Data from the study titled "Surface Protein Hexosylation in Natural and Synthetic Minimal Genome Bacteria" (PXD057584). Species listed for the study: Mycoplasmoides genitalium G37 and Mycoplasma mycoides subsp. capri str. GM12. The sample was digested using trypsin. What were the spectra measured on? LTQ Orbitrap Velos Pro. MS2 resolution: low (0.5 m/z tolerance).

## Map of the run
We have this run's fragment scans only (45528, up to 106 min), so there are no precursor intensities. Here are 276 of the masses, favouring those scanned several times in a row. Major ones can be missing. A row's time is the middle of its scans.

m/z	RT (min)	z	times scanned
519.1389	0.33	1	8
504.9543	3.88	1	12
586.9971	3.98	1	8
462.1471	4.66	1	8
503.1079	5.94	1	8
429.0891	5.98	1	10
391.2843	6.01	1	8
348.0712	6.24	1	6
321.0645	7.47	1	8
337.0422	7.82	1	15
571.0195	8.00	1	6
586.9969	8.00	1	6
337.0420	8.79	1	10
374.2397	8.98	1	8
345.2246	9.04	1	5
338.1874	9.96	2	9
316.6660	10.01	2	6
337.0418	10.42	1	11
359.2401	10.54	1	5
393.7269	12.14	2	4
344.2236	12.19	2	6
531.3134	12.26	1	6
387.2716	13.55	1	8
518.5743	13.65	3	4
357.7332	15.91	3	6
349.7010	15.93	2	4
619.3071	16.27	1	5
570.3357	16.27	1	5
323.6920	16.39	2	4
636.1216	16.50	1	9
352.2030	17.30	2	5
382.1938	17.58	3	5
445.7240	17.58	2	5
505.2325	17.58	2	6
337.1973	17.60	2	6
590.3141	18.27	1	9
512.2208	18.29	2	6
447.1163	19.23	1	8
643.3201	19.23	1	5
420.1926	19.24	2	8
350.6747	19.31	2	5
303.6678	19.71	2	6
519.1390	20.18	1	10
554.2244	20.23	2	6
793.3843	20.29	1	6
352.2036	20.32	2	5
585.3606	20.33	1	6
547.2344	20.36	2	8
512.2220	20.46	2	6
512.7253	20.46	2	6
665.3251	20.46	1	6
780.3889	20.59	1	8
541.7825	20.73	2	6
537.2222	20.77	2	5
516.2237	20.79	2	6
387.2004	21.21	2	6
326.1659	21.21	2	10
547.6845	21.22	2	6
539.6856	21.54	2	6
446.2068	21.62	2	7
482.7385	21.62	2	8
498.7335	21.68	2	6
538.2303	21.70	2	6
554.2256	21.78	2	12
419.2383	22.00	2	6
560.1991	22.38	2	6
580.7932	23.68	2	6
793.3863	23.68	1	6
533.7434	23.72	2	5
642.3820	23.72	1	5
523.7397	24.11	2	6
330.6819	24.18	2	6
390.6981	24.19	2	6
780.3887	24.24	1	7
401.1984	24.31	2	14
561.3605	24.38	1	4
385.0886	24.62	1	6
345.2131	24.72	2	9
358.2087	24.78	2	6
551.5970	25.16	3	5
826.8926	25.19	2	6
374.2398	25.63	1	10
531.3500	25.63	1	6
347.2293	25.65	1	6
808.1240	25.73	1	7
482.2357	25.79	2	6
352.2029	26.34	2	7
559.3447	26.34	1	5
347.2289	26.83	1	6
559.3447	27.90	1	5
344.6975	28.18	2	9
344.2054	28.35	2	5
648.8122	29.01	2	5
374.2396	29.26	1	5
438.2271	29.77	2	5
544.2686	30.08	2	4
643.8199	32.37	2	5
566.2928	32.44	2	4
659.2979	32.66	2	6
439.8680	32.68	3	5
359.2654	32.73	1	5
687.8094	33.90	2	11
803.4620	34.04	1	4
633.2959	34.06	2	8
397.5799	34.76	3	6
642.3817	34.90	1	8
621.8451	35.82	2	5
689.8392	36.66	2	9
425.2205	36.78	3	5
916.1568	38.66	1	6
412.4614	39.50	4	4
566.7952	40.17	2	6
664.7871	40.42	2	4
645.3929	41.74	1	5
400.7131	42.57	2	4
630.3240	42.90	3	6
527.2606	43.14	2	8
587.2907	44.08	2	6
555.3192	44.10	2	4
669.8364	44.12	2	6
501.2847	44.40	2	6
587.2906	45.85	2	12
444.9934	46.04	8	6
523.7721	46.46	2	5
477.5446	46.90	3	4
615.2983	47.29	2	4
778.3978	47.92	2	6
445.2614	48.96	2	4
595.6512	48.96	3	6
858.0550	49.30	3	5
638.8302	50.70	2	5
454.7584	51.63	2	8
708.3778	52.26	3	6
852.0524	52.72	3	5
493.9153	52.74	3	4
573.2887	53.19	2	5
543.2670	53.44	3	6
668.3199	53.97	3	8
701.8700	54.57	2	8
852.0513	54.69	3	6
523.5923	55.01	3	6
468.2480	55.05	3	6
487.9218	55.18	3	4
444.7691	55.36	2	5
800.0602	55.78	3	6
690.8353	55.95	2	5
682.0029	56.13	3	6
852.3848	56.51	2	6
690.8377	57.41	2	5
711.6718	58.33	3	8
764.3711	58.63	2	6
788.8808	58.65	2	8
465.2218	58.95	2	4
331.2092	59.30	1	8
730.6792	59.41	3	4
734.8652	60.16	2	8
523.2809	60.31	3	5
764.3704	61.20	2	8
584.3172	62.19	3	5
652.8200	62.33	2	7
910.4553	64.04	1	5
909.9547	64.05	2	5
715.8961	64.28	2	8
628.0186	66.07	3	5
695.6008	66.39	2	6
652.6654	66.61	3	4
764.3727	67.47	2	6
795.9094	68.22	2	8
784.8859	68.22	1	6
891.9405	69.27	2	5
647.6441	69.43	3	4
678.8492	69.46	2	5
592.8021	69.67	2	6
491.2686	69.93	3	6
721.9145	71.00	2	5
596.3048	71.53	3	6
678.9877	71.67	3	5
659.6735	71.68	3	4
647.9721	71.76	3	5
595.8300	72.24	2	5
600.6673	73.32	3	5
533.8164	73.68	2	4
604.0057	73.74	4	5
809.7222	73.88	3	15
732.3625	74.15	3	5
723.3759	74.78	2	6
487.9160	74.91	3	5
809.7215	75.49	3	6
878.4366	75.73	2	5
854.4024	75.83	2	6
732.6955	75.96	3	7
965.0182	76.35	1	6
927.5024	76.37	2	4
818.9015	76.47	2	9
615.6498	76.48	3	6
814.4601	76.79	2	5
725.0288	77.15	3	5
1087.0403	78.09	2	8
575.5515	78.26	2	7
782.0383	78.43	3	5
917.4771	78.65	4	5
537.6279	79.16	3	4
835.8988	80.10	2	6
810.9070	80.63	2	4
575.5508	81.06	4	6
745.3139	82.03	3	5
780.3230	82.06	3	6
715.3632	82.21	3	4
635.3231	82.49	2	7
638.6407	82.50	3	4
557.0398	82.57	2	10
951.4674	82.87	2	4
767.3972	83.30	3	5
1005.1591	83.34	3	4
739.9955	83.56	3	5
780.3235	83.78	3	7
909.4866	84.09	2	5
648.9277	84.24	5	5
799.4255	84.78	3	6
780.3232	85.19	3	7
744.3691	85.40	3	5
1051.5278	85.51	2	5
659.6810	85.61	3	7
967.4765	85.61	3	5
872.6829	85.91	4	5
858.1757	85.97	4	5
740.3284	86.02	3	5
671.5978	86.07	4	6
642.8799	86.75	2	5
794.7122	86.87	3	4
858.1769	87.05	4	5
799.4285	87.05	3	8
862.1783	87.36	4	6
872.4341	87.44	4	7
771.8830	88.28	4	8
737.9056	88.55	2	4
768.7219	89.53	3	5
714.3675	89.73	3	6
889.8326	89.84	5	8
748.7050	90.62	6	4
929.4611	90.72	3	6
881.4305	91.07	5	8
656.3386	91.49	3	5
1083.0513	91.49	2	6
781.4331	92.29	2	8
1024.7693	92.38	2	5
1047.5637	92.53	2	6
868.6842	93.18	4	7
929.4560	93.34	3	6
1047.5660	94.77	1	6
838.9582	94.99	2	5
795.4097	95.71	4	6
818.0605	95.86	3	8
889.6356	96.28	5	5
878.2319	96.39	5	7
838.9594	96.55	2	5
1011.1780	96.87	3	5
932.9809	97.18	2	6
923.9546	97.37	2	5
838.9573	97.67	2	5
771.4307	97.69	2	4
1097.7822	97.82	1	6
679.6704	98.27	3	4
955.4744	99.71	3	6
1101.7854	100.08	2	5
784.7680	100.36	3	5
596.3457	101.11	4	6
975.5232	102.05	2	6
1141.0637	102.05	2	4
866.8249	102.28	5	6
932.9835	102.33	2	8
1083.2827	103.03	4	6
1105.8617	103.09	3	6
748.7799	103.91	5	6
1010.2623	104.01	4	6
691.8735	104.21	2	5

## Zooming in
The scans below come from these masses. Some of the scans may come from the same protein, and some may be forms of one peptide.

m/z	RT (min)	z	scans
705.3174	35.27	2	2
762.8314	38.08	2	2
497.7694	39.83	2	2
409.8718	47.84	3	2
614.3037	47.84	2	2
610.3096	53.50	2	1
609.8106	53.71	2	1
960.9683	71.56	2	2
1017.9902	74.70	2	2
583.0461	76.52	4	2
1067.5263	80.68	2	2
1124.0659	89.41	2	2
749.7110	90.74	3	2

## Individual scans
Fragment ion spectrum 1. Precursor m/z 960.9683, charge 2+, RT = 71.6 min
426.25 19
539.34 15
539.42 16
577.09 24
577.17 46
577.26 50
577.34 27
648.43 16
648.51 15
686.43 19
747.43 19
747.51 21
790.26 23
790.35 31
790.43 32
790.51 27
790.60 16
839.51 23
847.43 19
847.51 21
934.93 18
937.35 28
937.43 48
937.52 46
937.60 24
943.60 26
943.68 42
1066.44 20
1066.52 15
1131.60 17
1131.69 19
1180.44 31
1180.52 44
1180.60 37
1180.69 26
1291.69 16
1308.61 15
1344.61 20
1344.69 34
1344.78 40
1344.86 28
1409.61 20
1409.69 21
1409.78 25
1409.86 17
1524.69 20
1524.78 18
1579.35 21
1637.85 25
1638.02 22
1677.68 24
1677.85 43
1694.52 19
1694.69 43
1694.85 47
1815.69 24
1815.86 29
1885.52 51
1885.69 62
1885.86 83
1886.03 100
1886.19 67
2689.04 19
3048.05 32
Call: IIGLDTQNEFNVDNNSK (99%)
Fragment assignments: y5 = 577.26 | y7 = 790.43 | y8 = 937.43 | y9 = 1066.44 | y10 = 1180.52 | y11 = 1308.61 | y12 = 1409.78 | y13 = 1524.69 | y14 = 1637.85 | y15 = 1694.85 | b10 = 1131.69 | b12 = 1344.78 | y11-NH3 = 1291.69 | y15-NH3 = 1677.68

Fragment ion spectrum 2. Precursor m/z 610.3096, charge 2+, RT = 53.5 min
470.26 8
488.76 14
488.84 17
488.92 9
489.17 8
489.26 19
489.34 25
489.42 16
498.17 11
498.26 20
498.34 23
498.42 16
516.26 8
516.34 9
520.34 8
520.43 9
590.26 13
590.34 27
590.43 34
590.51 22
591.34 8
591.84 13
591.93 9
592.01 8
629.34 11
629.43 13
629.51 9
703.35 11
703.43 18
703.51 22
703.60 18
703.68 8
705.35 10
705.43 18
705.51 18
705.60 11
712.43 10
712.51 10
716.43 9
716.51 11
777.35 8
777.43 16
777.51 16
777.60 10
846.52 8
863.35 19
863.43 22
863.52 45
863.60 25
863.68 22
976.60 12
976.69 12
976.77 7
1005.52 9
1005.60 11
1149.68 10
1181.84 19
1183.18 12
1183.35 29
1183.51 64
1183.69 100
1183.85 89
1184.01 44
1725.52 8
Call: ELLC(+57.02)LTNNNK isolated at M+1 (70%)
Fragment assignments: y4 = 489.34 | y5 = 590.43 | y6 = 703.51 | y7 = 863.52 | y8 = 976.69 | y8²⁺ = 488.84 | b4 = 516.34 | b5 = 629.43 | y7-NH3 = 846.52 | b4-H2O = 498.34 | b6-H2O = 712.43

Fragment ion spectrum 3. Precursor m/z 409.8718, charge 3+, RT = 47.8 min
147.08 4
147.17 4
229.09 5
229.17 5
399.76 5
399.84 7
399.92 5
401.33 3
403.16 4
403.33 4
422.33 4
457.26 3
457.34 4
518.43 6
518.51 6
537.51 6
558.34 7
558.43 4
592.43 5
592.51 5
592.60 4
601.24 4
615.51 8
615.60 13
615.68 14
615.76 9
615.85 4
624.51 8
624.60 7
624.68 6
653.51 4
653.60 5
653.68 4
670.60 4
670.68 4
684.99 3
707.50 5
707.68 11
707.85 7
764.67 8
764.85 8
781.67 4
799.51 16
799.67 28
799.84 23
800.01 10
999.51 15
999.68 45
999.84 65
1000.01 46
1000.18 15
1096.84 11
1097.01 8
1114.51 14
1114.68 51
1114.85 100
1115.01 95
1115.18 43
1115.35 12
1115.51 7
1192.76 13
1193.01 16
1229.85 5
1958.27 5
Call: LDNNFSDFKK (85%)
Fragment assignments: y1 = 147.08 | y3 = 422.33 | y4 = 537.51 | y5 = 624.51 | y8 = 999.84 | y9 = 1114.85 | b2 = 229.17 | b4 = 457.34

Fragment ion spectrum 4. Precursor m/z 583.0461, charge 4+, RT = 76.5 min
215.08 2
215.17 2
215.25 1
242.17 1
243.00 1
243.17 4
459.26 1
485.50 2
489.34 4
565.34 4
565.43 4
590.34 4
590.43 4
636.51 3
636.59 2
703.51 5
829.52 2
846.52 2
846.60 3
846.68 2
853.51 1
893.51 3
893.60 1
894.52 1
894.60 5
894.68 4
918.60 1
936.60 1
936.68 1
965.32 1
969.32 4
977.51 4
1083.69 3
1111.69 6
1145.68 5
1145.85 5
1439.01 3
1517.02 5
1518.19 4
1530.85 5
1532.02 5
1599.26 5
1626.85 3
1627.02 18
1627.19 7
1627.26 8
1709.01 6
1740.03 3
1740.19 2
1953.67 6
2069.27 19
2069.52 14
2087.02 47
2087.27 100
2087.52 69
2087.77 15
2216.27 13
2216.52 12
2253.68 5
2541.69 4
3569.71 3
Call: LEFINHDNKELLC(+57.02)LTNNNK (90%)
Fragment assignments: y4 = 489.34 | y5 = 590.34 | y6 = 703.51 | y17 = 2087.27 | y18 = 2216.27 | b9 = 1111.69 | b13 = 1627.02 | b14 = 1740.03 | b17 = 2069.27 | y7-NH3 = 846.60 | b4-H2O = 485.50 | b16-H2O²⁺ = 969.32 | a2 = 215.17 | a12 = 1439.01

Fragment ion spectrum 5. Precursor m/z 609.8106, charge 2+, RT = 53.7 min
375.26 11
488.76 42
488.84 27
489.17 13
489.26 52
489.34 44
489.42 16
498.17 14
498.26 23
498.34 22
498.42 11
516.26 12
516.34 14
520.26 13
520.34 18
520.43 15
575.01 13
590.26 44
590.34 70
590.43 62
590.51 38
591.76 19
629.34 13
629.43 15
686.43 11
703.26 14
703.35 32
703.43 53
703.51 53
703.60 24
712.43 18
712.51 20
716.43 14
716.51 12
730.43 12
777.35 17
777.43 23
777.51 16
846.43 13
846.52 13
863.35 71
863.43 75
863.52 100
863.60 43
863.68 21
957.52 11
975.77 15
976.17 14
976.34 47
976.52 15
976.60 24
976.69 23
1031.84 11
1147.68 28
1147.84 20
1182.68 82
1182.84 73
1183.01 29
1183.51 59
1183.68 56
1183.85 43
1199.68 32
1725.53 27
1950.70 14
Compared with scan 4, this peptide measures about 1110.55 Da lighter. Shared peaks include scan 4's y4, y5 and y6. Moved by the same mass: that scan's b13 to 516.34 (b4 here), b14 to 629.43 (b5 here), y17 to 976.34 (y8 here).
Call: ELLC(+57.02)LTNNNK (90%)
Fragment assignments: y3 = 375.26 | y4 = 489.26 | y5 = 590.34 | y6 = 703.43 | y7 = 863.52 | y8 = 976.34 | y8²⁺ = 488.76 | b4 = 516.34 | b5 = 629.43 | b6 = 730.43 | y6-NH3 = 686.43 | y7-NH3 = 846.52 | b4-H2O = 498.26 | b6-H2O = 712.51

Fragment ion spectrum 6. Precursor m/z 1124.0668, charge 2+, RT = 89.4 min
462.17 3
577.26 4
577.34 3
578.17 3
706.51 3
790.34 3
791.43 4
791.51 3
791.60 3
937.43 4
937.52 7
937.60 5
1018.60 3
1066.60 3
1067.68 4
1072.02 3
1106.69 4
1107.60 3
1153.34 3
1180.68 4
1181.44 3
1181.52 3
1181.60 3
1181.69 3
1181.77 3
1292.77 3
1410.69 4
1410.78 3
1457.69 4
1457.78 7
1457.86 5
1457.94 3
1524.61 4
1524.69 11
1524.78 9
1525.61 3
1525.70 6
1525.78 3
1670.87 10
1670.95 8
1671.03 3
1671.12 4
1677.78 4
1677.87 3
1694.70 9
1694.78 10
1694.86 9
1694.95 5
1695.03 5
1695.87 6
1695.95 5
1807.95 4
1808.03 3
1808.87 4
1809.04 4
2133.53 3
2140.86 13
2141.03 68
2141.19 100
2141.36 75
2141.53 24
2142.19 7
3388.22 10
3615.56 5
Relative to scan 1, this peptide measures about 326.20 Da heavier. The peaks in common include scan 1's y5, y7, y8, y9, y10, y13 and y15. Moved by the same mass: scan 1's b10 to 1457.78 (b13 here), b12 to 1670.87 (b15 here).
Call: LVNIIGLDTQNEFNVDNNSK (90%)
Fragment assignments: y4 = 462.17 | y5 = 577.26 | y7 = 790.34 | y8 = 937.52 | y9 = 1066.60 | y10 = 1180.68 | y13 = 1524.69 | y15 = 1694.78 | y16 = 1807.95 | b10 = 1067.68 | b11 = 1181.77 | b13 = 1457.78 | b15 = 1670.87 | y15-NH3 = 1677.78 | b7-NH3 = 706.51 | b12-H2O = 1292.77

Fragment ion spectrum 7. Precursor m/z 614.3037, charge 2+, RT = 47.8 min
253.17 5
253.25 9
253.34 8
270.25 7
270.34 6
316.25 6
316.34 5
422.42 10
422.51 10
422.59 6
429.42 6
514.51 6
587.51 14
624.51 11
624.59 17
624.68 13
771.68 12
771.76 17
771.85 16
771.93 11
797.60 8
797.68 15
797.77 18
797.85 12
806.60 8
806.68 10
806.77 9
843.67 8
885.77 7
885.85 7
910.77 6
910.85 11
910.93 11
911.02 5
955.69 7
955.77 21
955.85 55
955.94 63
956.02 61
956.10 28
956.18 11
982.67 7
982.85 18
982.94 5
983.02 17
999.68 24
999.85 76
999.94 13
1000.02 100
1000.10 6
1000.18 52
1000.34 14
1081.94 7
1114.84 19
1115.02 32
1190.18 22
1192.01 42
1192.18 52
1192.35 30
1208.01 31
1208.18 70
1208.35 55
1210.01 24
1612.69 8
The same neutral mass as scan 3, at another charge and at about the same time. Recurring here: that scan's y3, y5, y8 and y9.
Call: LDNNFSDFKK (85%)
Fragment assignments: y3 = 422.51 | y5 = 624.59 | y6 = 771.76 | y7 = 885.85 | y8 = 999.85 | y9 = 1114.84 | b7 = 806.68 | b9 = 1081.94 | y8-NH3 = 982.85 | b5-NH3 = 587.51 | a4 = 429.42

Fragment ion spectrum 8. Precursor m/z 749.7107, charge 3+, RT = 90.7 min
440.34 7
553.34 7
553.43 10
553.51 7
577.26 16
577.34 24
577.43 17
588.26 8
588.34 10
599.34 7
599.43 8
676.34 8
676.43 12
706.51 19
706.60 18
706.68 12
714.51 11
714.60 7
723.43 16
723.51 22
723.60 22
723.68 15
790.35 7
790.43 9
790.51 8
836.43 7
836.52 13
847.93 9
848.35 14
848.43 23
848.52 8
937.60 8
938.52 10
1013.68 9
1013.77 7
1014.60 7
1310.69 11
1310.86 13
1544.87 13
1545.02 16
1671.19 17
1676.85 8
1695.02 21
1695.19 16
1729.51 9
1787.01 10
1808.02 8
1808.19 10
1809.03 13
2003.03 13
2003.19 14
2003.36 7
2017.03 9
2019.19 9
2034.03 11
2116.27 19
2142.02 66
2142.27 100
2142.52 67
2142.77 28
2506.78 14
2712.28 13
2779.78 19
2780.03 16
Same neutral mass as scan 6, in a different charge state. Shared peaks include that scan's b15, y5, y7, y8, y15 and y16.
Call: LVNIIGLDTQNEFNVDNNSK (90%)
Fragment assignments: y5 = 577.34 | y6 = 676.43 | y7 = 790.43 | y8 = 937.60 | y15 = 1695.02 | y15²⁺ = 848.35 | y16 = 1808.19 | b4 = 440.34 | b5 = 553.43 | b7 = 723.60 | b12 = 1310.86 | b15 = 1671.19 | b15²⁺ = 836.43 | y15-H2O = 1676.85 | y18-H2O = 2017.03 | y19-H2O = 2116.27 | b7-NH3 = 706.51 | y16 iso1 = 1809.03

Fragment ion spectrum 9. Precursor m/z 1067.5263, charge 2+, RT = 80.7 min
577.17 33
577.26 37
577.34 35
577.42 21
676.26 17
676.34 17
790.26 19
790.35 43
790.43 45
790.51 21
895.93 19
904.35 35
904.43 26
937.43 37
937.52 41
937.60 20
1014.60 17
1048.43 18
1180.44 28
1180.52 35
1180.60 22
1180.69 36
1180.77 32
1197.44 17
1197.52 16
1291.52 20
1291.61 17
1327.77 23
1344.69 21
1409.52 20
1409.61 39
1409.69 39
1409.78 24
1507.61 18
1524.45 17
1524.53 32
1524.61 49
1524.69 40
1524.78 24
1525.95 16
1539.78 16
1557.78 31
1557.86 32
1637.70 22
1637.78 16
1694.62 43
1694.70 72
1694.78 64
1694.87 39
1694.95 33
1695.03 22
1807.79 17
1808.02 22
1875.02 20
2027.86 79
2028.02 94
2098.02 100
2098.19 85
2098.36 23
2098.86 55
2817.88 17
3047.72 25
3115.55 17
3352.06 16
Relative to scan 8, this peptide measures about 113.07 Da lighter. The peaks in common include scan 8's y5, y6, y7, y8, y15 and y16. Moved by the same mass: scan 8's b12 to 1197.44 (b11 here), b15 to 1557.86 (b14 here).
Call: VNIIGLDTQNEFNVDNNSK (99%)
Fragment assignments: y5 = 577.26 | y6 = 676.34 | y7 = 790.43 | y8 = 937.52 | y10 = 1180.69 | y12 = 1409.61 | y13 = 1524.61 | y14 = 1637.70 | y15 = 1694.70 | y16 = 1808.02 | y16²⁺ = 904.35 | b11 = 1197.44 | b12 = 1344.69 | b14 = 1557.86 | y9-H2O = 1048.43 | y11-NH3 = 1291.52 | y13-NH3 = 1507.61 | b12-NH3 = 1327.77 | b14-H2O = 1539.78

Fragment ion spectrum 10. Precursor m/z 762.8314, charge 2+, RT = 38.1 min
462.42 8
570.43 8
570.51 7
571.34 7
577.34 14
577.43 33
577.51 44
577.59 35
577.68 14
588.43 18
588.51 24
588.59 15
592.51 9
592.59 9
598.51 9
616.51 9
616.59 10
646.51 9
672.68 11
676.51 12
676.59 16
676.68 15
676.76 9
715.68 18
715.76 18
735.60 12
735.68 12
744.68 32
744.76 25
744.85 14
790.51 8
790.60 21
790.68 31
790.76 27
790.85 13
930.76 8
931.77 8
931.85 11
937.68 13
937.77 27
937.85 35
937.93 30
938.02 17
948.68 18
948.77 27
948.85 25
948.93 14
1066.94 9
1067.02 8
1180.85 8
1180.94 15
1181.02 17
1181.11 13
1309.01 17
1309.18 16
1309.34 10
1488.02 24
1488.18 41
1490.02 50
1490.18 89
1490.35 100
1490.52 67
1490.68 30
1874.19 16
Against scan 1, this peptide measures about 396.27 Da lighter. Shared peaks include that scan's y5, y7, y8, y10 and y11. Moved by the same mass: that scan's b10 to 735.68 (b6 here), b12 to 948.77 (b8 here).
Call: DTQNEFNVDNNSK (90%)
Fragment assignments: y4 = 462.42 | y5 = 577.51 | y6 = 676.59 | y7 = 790.68 | y8 = 937.85 | y9 = 1066.94 | y10 = 1180.94 | y11 = 1309.01 | b5 = 588.51 | b6 = 735.68 | b8 = 948.77 | b5-H2O = 570.43 | b8-H2O = 930.76

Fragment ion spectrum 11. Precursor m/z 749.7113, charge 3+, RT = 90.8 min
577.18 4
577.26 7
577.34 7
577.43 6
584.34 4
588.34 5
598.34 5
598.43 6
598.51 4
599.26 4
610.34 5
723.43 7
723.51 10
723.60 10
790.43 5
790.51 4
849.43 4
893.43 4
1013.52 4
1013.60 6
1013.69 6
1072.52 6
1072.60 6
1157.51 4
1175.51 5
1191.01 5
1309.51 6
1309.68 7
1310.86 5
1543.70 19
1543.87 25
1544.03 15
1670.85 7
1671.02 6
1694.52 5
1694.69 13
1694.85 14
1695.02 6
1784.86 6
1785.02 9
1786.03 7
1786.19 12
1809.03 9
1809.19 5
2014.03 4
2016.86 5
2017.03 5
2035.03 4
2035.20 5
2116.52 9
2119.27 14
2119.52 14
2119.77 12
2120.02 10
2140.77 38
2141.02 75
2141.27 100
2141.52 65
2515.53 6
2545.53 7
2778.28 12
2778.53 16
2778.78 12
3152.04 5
The same precursor as scan 8 and at about the same time. Recurring here: that scan's b7, b15, y5, y7 and y15.
Call: LVNIIGLDTQNEFNVDNNSK (90%)
Fragment assignments: y5 = 577.34 | y7 = 790.43 | y15 = 1694.85 | y18 = 2035.20 | b6 = 610.34 | b7 = 723.51 | b15 = 1670.85 | b16 = 1786.03 | b16²⁺ = 893.43 | b18 = 2014.03 | y18-H2O = 2017.03 | a14 = 1543.87

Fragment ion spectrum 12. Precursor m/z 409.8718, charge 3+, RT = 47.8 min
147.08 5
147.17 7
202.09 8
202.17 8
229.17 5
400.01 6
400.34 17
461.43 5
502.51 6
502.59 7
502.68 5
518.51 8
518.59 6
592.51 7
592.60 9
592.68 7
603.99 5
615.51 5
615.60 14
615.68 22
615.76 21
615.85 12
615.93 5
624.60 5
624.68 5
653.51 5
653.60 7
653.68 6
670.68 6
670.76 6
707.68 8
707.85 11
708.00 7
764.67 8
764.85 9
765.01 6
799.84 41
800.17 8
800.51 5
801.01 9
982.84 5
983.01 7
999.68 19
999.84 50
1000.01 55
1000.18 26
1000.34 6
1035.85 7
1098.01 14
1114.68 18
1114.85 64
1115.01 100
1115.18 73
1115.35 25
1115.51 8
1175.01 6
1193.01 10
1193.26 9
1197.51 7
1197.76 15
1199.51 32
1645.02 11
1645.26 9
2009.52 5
Call: unassigned

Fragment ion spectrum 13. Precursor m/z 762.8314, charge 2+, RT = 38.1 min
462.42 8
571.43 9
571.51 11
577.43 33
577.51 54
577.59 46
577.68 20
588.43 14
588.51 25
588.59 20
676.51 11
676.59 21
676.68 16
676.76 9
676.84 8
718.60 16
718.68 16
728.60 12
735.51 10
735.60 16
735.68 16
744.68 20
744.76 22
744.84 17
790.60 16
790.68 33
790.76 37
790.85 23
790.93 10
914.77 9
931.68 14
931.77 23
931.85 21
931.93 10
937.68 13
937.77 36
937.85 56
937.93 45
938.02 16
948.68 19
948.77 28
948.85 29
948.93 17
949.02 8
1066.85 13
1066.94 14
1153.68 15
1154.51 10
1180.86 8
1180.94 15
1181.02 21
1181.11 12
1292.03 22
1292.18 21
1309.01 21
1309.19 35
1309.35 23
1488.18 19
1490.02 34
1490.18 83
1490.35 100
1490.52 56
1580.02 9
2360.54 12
Same precursor as scan 10 and at about the same time. Shared peaks include that scan's y4, y5, y6, y7, y8, y9, y10 and y11.
Call: DTQNEFNVDNNSK (90%)
Fragment assignments: y4 = 462.42 | y5 = 577.51 | y6 = 676.59 | y7 = 790.76 | y8 = 937.85 | y9 = 1066.94 | y10 = 1180.94 | y11 = 1309.01 | b5 = 588.51 | b6 = 735.68 | b8 = 948.85 | b5-NH3 = 571.51 | b6-NH3 = 718.60 | b8-NH3 = 931.77

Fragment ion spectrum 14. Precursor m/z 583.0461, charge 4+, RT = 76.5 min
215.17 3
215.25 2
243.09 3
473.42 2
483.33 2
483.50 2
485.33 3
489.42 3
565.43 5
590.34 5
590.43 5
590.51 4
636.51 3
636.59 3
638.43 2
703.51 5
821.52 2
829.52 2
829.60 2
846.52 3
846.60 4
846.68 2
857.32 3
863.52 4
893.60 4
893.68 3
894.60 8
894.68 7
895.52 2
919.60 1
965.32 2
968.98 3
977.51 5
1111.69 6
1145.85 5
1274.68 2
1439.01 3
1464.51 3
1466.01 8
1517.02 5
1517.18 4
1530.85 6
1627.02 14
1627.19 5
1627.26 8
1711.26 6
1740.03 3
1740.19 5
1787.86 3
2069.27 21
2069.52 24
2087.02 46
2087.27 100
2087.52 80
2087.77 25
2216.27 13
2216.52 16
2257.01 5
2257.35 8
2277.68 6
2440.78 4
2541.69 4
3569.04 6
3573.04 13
Same precursor as scan 4 and at about the same time. Recurring here: scan 4's b13, b14, b17, y4, y5, y6, y17 and y18.
Call: LEFINHDNKELLC(+57.02)LTNNNK (99%)
Fragment assignments: y4 = 489.42 | y5 = 590.43 | y6 = 703.51 | y7 = 863.52 | y14²⁺ = 857.32 | y17 = 2087.27 | y18 = 2216.52 | b9 = 1111.69 | b13 = 1627.02 | b14 = 1740.19 | b17 = 2069.27 | y7-NH3 = 846.60 | a2 = 215.17

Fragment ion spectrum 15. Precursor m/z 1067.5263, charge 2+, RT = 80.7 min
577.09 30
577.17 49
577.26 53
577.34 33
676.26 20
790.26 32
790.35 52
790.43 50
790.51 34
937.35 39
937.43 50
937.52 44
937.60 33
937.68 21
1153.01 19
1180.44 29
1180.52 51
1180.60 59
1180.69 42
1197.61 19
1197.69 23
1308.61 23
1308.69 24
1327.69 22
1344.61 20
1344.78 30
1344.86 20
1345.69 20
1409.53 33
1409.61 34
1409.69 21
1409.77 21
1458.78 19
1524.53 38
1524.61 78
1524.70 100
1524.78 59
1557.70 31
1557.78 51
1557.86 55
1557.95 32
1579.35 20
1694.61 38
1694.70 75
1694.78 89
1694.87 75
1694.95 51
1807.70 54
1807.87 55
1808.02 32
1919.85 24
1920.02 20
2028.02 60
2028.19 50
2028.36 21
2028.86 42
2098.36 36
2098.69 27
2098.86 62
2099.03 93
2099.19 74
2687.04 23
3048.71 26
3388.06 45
Same precursor as scan 9 and at about the same time. The peaks in common include that scan's y6, y7, y8, y10, y12, y13, y15 and y16.
Call: VNIIGLDTQNEFNVDNNSK (99%)
Fragment assignments: y5 = 577.26 | y6 = 676.26 | y7 = 790.35 | y8 = 937.43 | y10 = 1180.60 | y11 = 1308.69 | y12 = 1409.61 | y13 = 1524.70 | y15 = 1694.78 | y16 = 1807.87 | b11 = 1197.69 | b12 = 1344.78 | b13 = 1458.78 | b14 = 1557.86 | b12-NH3 = 1327.69

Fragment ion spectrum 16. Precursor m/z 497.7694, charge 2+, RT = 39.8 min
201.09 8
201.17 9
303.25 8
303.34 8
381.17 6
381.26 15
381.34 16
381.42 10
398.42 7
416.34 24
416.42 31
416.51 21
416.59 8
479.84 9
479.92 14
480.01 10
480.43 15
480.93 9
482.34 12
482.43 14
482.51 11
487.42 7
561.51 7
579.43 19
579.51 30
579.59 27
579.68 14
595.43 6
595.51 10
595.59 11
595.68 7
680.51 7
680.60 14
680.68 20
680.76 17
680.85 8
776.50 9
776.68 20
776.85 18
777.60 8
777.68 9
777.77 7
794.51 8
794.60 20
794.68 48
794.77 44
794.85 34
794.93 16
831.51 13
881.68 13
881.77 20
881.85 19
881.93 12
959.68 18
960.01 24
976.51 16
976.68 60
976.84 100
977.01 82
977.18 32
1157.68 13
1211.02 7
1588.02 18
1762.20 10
Call: ISNTYLQR (90%)
Fragment assignments: y2 = 303.25 | y5 = 680.68 | y6 = 794.68 | y7 = 881.77 | b2 = 201.17 | y6-H2O = 776.68 | b4 or y3 = 416.34 | b5 or y4 = 579.43

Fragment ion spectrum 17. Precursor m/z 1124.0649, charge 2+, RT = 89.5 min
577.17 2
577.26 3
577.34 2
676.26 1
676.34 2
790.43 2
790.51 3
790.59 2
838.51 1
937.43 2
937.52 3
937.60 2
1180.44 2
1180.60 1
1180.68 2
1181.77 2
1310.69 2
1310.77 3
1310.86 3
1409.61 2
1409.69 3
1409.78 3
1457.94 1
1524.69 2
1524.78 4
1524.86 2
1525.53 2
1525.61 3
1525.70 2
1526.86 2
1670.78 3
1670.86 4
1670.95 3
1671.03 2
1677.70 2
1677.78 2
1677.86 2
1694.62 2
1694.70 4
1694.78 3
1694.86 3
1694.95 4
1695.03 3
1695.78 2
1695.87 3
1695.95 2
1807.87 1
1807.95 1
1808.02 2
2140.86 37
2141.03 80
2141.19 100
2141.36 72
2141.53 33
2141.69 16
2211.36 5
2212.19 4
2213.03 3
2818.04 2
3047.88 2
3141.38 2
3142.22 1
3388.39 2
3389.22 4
The same neutral mass as scan 11, in a different charge state. Shared peaks include that scan's b15, y5, y7 and y15.
Call: LVNIIGLDTQNEFNVDNNSK (90%)
Fragment assignments: y5 = 577.26 | y6 = 676.34 | y7 = 790.51 | y8 = 937.52 | y10 = 1180.68 | y12 = 1409.78 | y13 = 1524.78 | y15 = 1694.70 | b8 = 838.51 | b12 = 1310.77 | b13 = 1457.94 | b15 = 1670.86 | y15-NH3 = 1677.78

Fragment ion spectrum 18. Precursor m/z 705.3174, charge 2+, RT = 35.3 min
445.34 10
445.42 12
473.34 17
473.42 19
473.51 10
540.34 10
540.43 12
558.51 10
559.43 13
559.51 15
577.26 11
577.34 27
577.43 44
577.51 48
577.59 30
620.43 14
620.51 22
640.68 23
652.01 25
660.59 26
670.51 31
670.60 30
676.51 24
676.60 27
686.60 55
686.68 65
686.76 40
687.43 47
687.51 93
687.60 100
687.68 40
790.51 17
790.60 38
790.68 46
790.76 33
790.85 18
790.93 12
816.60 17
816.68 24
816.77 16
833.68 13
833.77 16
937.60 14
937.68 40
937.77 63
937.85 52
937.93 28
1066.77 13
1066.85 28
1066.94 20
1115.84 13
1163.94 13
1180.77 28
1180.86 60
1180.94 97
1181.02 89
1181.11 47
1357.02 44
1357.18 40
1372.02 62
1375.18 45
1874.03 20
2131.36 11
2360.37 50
Relative to scan 10, the neutral mass is about 115.03 Da lighter. Recurring here: scan 10's y5, y6, y7, y8, y9 and y10. Shifted by that mass: scan 10's b5 to 473.42 (b4 here), b6 to 620.51 (b5 here), b8 to 833.77 (b7 here).
Call: TQNEFNVDNNSK (90%)
Fragment assignments: y5 = 577.51 | y6 = 676.60 | y7 = 790.68 | y8 = 937.77 | y9 = 1066.85 | y10 = 1180.94 | b4 = 473.42 | b5 = 620.51 | b7 = 833.77 | y5-H2O = 559.51 | b7-NH3 = 816.68 | a4 or y4-NH3 = 445.34

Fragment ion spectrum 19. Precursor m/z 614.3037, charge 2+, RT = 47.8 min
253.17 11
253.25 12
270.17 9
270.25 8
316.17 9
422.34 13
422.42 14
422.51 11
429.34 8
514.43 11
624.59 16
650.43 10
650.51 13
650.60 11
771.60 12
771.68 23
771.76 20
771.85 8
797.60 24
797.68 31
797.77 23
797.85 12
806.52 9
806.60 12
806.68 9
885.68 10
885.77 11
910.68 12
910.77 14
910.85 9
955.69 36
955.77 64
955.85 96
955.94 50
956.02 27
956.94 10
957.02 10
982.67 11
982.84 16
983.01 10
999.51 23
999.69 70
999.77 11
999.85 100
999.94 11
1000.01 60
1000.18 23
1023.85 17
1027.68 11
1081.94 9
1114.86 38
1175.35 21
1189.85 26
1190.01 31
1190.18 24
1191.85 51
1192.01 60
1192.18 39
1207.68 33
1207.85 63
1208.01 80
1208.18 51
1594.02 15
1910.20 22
Same precursor as scan 7 and at about the same time. Recurring here: scan 7's b7, b9, y3, y5, y6, y7, y8 and y9.
Call: LDNNFSDFKK (90%)
Fragment assignments: y3 = 422.42 | y5 = 624.59 | y6 = 771.68 | y7 = 885.77 | y8 = 999.85 | y9 = 1114.86 | b7 = 806.60 | b9 = 1081.94 | y8-NH3 = 982.67 | a4 = 429.34

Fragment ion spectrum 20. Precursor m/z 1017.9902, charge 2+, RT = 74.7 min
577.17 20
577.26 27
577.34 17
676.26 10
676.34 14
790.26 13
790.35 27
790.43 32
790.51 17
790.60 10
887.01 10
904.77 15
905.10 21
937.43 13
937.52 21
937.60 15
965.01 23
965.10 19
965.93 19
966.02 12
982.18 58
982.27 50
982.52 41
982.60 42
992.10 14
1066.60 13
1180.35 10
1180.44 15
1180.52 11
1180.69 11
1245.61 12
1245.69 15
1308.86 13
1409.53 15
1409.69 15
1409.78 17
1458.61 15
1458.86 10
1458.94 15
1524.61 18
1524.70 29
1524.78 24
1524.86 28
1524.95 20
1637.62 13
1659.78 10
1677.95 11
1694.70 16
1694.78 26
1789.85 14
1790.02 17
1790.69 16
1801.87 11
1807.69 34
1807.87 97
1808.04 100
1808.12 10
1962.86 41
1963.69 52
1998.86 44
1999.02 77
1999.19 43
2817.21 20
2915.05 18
Compared with scan 9, the neutral mass is about 99.07 Da lighter. Shared peaks include scan 9's y8, y10, y12, y13, y14, y15, y16 and y16²⁺. Moved by the same mass: scan 9's b12 to 1245.69 (b11 here), b14 to 1458.94 (b13 here).
Call: NIIGLDTQNEFNVDNNSK (99%)
Fragment assignments: y5 = 577.26 | y6 = 676.34 | y7 = 790.43 | y8 = 937.52 | y9 = 1066.60 | y10 = 1180.44 | y11 = 1308.86 | y12 = 1409.78 | y13 = 1524.70 | y14 = 1637.62 | y15 = 1694.78 | y16 = 1808.04 | y16²⁺ = 904.77 | b11 = 1245.69 | b13 = 1458.94 | b16 = 1801.87 | y16-H2O = 1790.02 | a15 = 1659.78

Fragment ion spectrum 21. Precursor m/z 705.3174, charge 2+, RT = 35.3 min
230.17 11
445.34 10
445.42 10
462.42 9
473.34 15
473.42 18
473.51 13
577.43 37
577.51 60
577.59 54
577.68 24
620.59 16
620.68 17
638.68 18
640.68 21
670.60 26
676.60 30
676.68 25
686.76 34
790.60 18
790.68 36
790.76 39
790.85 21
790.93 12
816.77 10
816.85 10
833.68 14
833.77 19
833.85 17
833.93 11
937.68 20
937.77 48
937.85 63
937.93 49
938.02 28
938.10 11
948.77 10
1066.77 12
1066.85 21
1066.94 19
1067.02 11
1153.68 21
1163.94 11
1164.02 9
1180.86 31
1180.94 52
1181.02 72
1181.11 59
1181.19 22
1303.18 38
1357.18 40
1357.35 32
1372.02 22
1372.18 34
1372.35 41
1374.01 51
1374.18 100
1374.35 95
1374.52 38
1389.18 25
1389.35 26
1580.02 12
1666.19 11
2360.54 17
Same precursor as scan 18 and at about the same time. Recurring here: scan 18's b5, b7, y5, y6, y7, y8, y9 and y10.
Call: TQNEFNVDNNSK (90%)
Fragment assignments: y4 = 462.42 | y5 = 577.51 | y6 = 676.60 | y7 = 790.76 | y8 = 937.85 | y9 = 1066.85 | y10 = 1180.94 | b2 = 230.17 | b4 = 473.42 | b5 = 620.68 | b7 = 833.77 | b8 = 948.77 | y10-NH3 = 1163.94 | b7-NH3 = 816.77 | a4 or y4-NH3 = 445.34

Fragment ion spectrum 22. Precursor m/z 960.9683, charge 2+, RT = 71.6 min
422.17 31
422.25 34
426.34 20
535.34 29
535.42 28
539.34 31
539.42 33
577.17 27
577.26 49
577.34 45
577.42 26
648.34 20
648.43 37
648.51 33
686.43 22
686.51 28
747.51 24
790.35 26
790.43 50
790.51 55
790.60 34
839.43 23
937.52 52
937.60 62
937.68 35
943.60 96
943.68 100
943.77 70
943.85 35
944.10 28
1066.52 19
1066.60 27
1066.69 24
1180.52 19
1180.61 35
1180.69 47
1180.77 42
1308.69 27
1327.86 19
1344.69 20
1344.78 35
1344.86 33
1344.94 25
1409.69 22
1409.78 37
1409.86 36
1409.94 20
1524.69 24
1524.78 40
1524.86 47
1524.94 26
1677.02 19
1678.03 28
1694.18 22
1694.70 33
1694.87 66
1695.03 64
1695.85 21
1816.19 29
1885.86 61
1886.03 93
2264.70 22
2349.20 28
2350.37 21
Same precursor as scan 1 and at about the same time. The peaks in common include scan 1's y7, y8, y9, y10, y11, y12, y13 and y15.
Call: IIGLDTQNEFNVDNNSK (90%)
Fragment assignments: y5 = 577.26 | y7 = 790.51 | y8 = 937.60 | y9 = 1066.60 | y10 = 1180.69 | y11 = 1308.69 | y12 = 1409.78 | y13 = 1524.86 | y15 = 1694.87 | b12 = 1344.78 | y15-H2O = 1677.02 | b12-NH3 = 1327.86

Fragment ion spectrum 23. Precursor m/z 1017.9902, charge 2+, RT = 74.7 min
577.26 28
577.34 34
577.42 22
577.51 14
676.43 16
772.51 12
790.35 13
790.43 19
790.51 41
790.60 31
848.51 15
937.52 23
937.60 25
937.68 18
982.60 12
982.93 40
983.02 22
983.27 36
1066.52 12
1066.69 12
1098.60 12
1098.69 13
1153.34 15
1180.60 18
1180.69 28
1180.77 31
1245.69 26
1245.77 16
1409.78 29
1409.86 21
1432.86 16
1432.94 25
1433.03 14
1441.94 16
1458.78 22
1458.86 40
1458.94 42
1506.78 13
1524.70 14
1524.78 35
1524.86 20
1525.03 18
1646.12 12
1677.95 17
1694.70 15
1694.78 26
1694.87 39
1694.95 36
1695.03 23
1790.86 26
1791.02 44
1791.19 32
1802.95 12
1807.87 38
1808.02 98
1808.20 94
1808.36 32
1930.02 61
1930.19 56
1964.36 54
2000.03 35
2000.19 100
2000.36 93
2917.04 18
Same precursor as scan 20 and at about the same time. Recurring here: that scan's y7, y8, y9, y10, y12, y13, y15 and y16.
Call: NIIGLDTQNEFNVDNNSK (90%)
Fragment assignments: y5 = 577.34 | y6 = 676.43 | y7 = 790.51 | y8 = 937.60 | y9 = 1066.69 | y10 = 1180.77 | y12 = 1409.78 | y13 = 1524.78 | y15 = 1694.87 | y16 = 1808.02 | b10 = 1098.69 | b11 = 1245.69 | b13 = 1458.94 | y7-H2O = 772.51 | y13-H2O = 1506.78 | y15-NH3 = 1677.95 | b13-NH3 = 1441.94

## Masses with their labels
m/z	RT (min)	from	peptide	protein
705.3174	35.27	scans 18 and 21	TQNEFNVDNNSK	pheT
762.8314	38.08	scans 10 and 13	DTQNEFNVDNNSK	pheT
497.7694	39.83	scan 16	ISNTYLQR	pheT
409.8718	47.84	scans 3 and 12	LDNNFSDFKK	pheT
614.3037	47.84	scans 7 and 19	LDNNFSDFKK	pheT
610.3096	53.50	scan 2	ELLC(+57.02)LTNNNK isolated at M+1 (uncertain)	pheT, if the peptide is right
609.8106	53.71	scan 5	ELLC(+57.02)LTNNNK	pheT
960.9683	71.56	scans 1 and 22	IIGLDTQNEFNVDNNSK	pheT
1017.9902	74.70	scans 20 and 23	NIIGLDTQNEFNVDNNSK	pheT
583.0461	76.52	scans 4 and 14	LEFINHDNKELLC(+57.02)LTNNNK	pheT
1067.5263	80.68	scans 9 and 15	VNIIGLDTQNEFNVDNNSK	pheT
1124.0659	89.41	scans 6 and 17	LVNIIGLDTQNEFNVDNNSK	pheT
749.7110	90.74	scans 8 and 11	LVNIIGLDTQNEFNVDNNSK	pheT

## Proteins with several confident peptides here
- Scans 1, 3, 4, 5, 6, 7, 8, 9, 10, 11, 13, 14, 15, 16, 17, 18, 19, 20, 21, 22 and 23: 10 peptides of Phenylalanine--tRNA ligase beta subunit (pheT, Q6MT18, Mycoplasma mycoides). These scans cover residues 200-209, 293-331 and 354-361 of its 794 residues. Scan 2 may belong here too.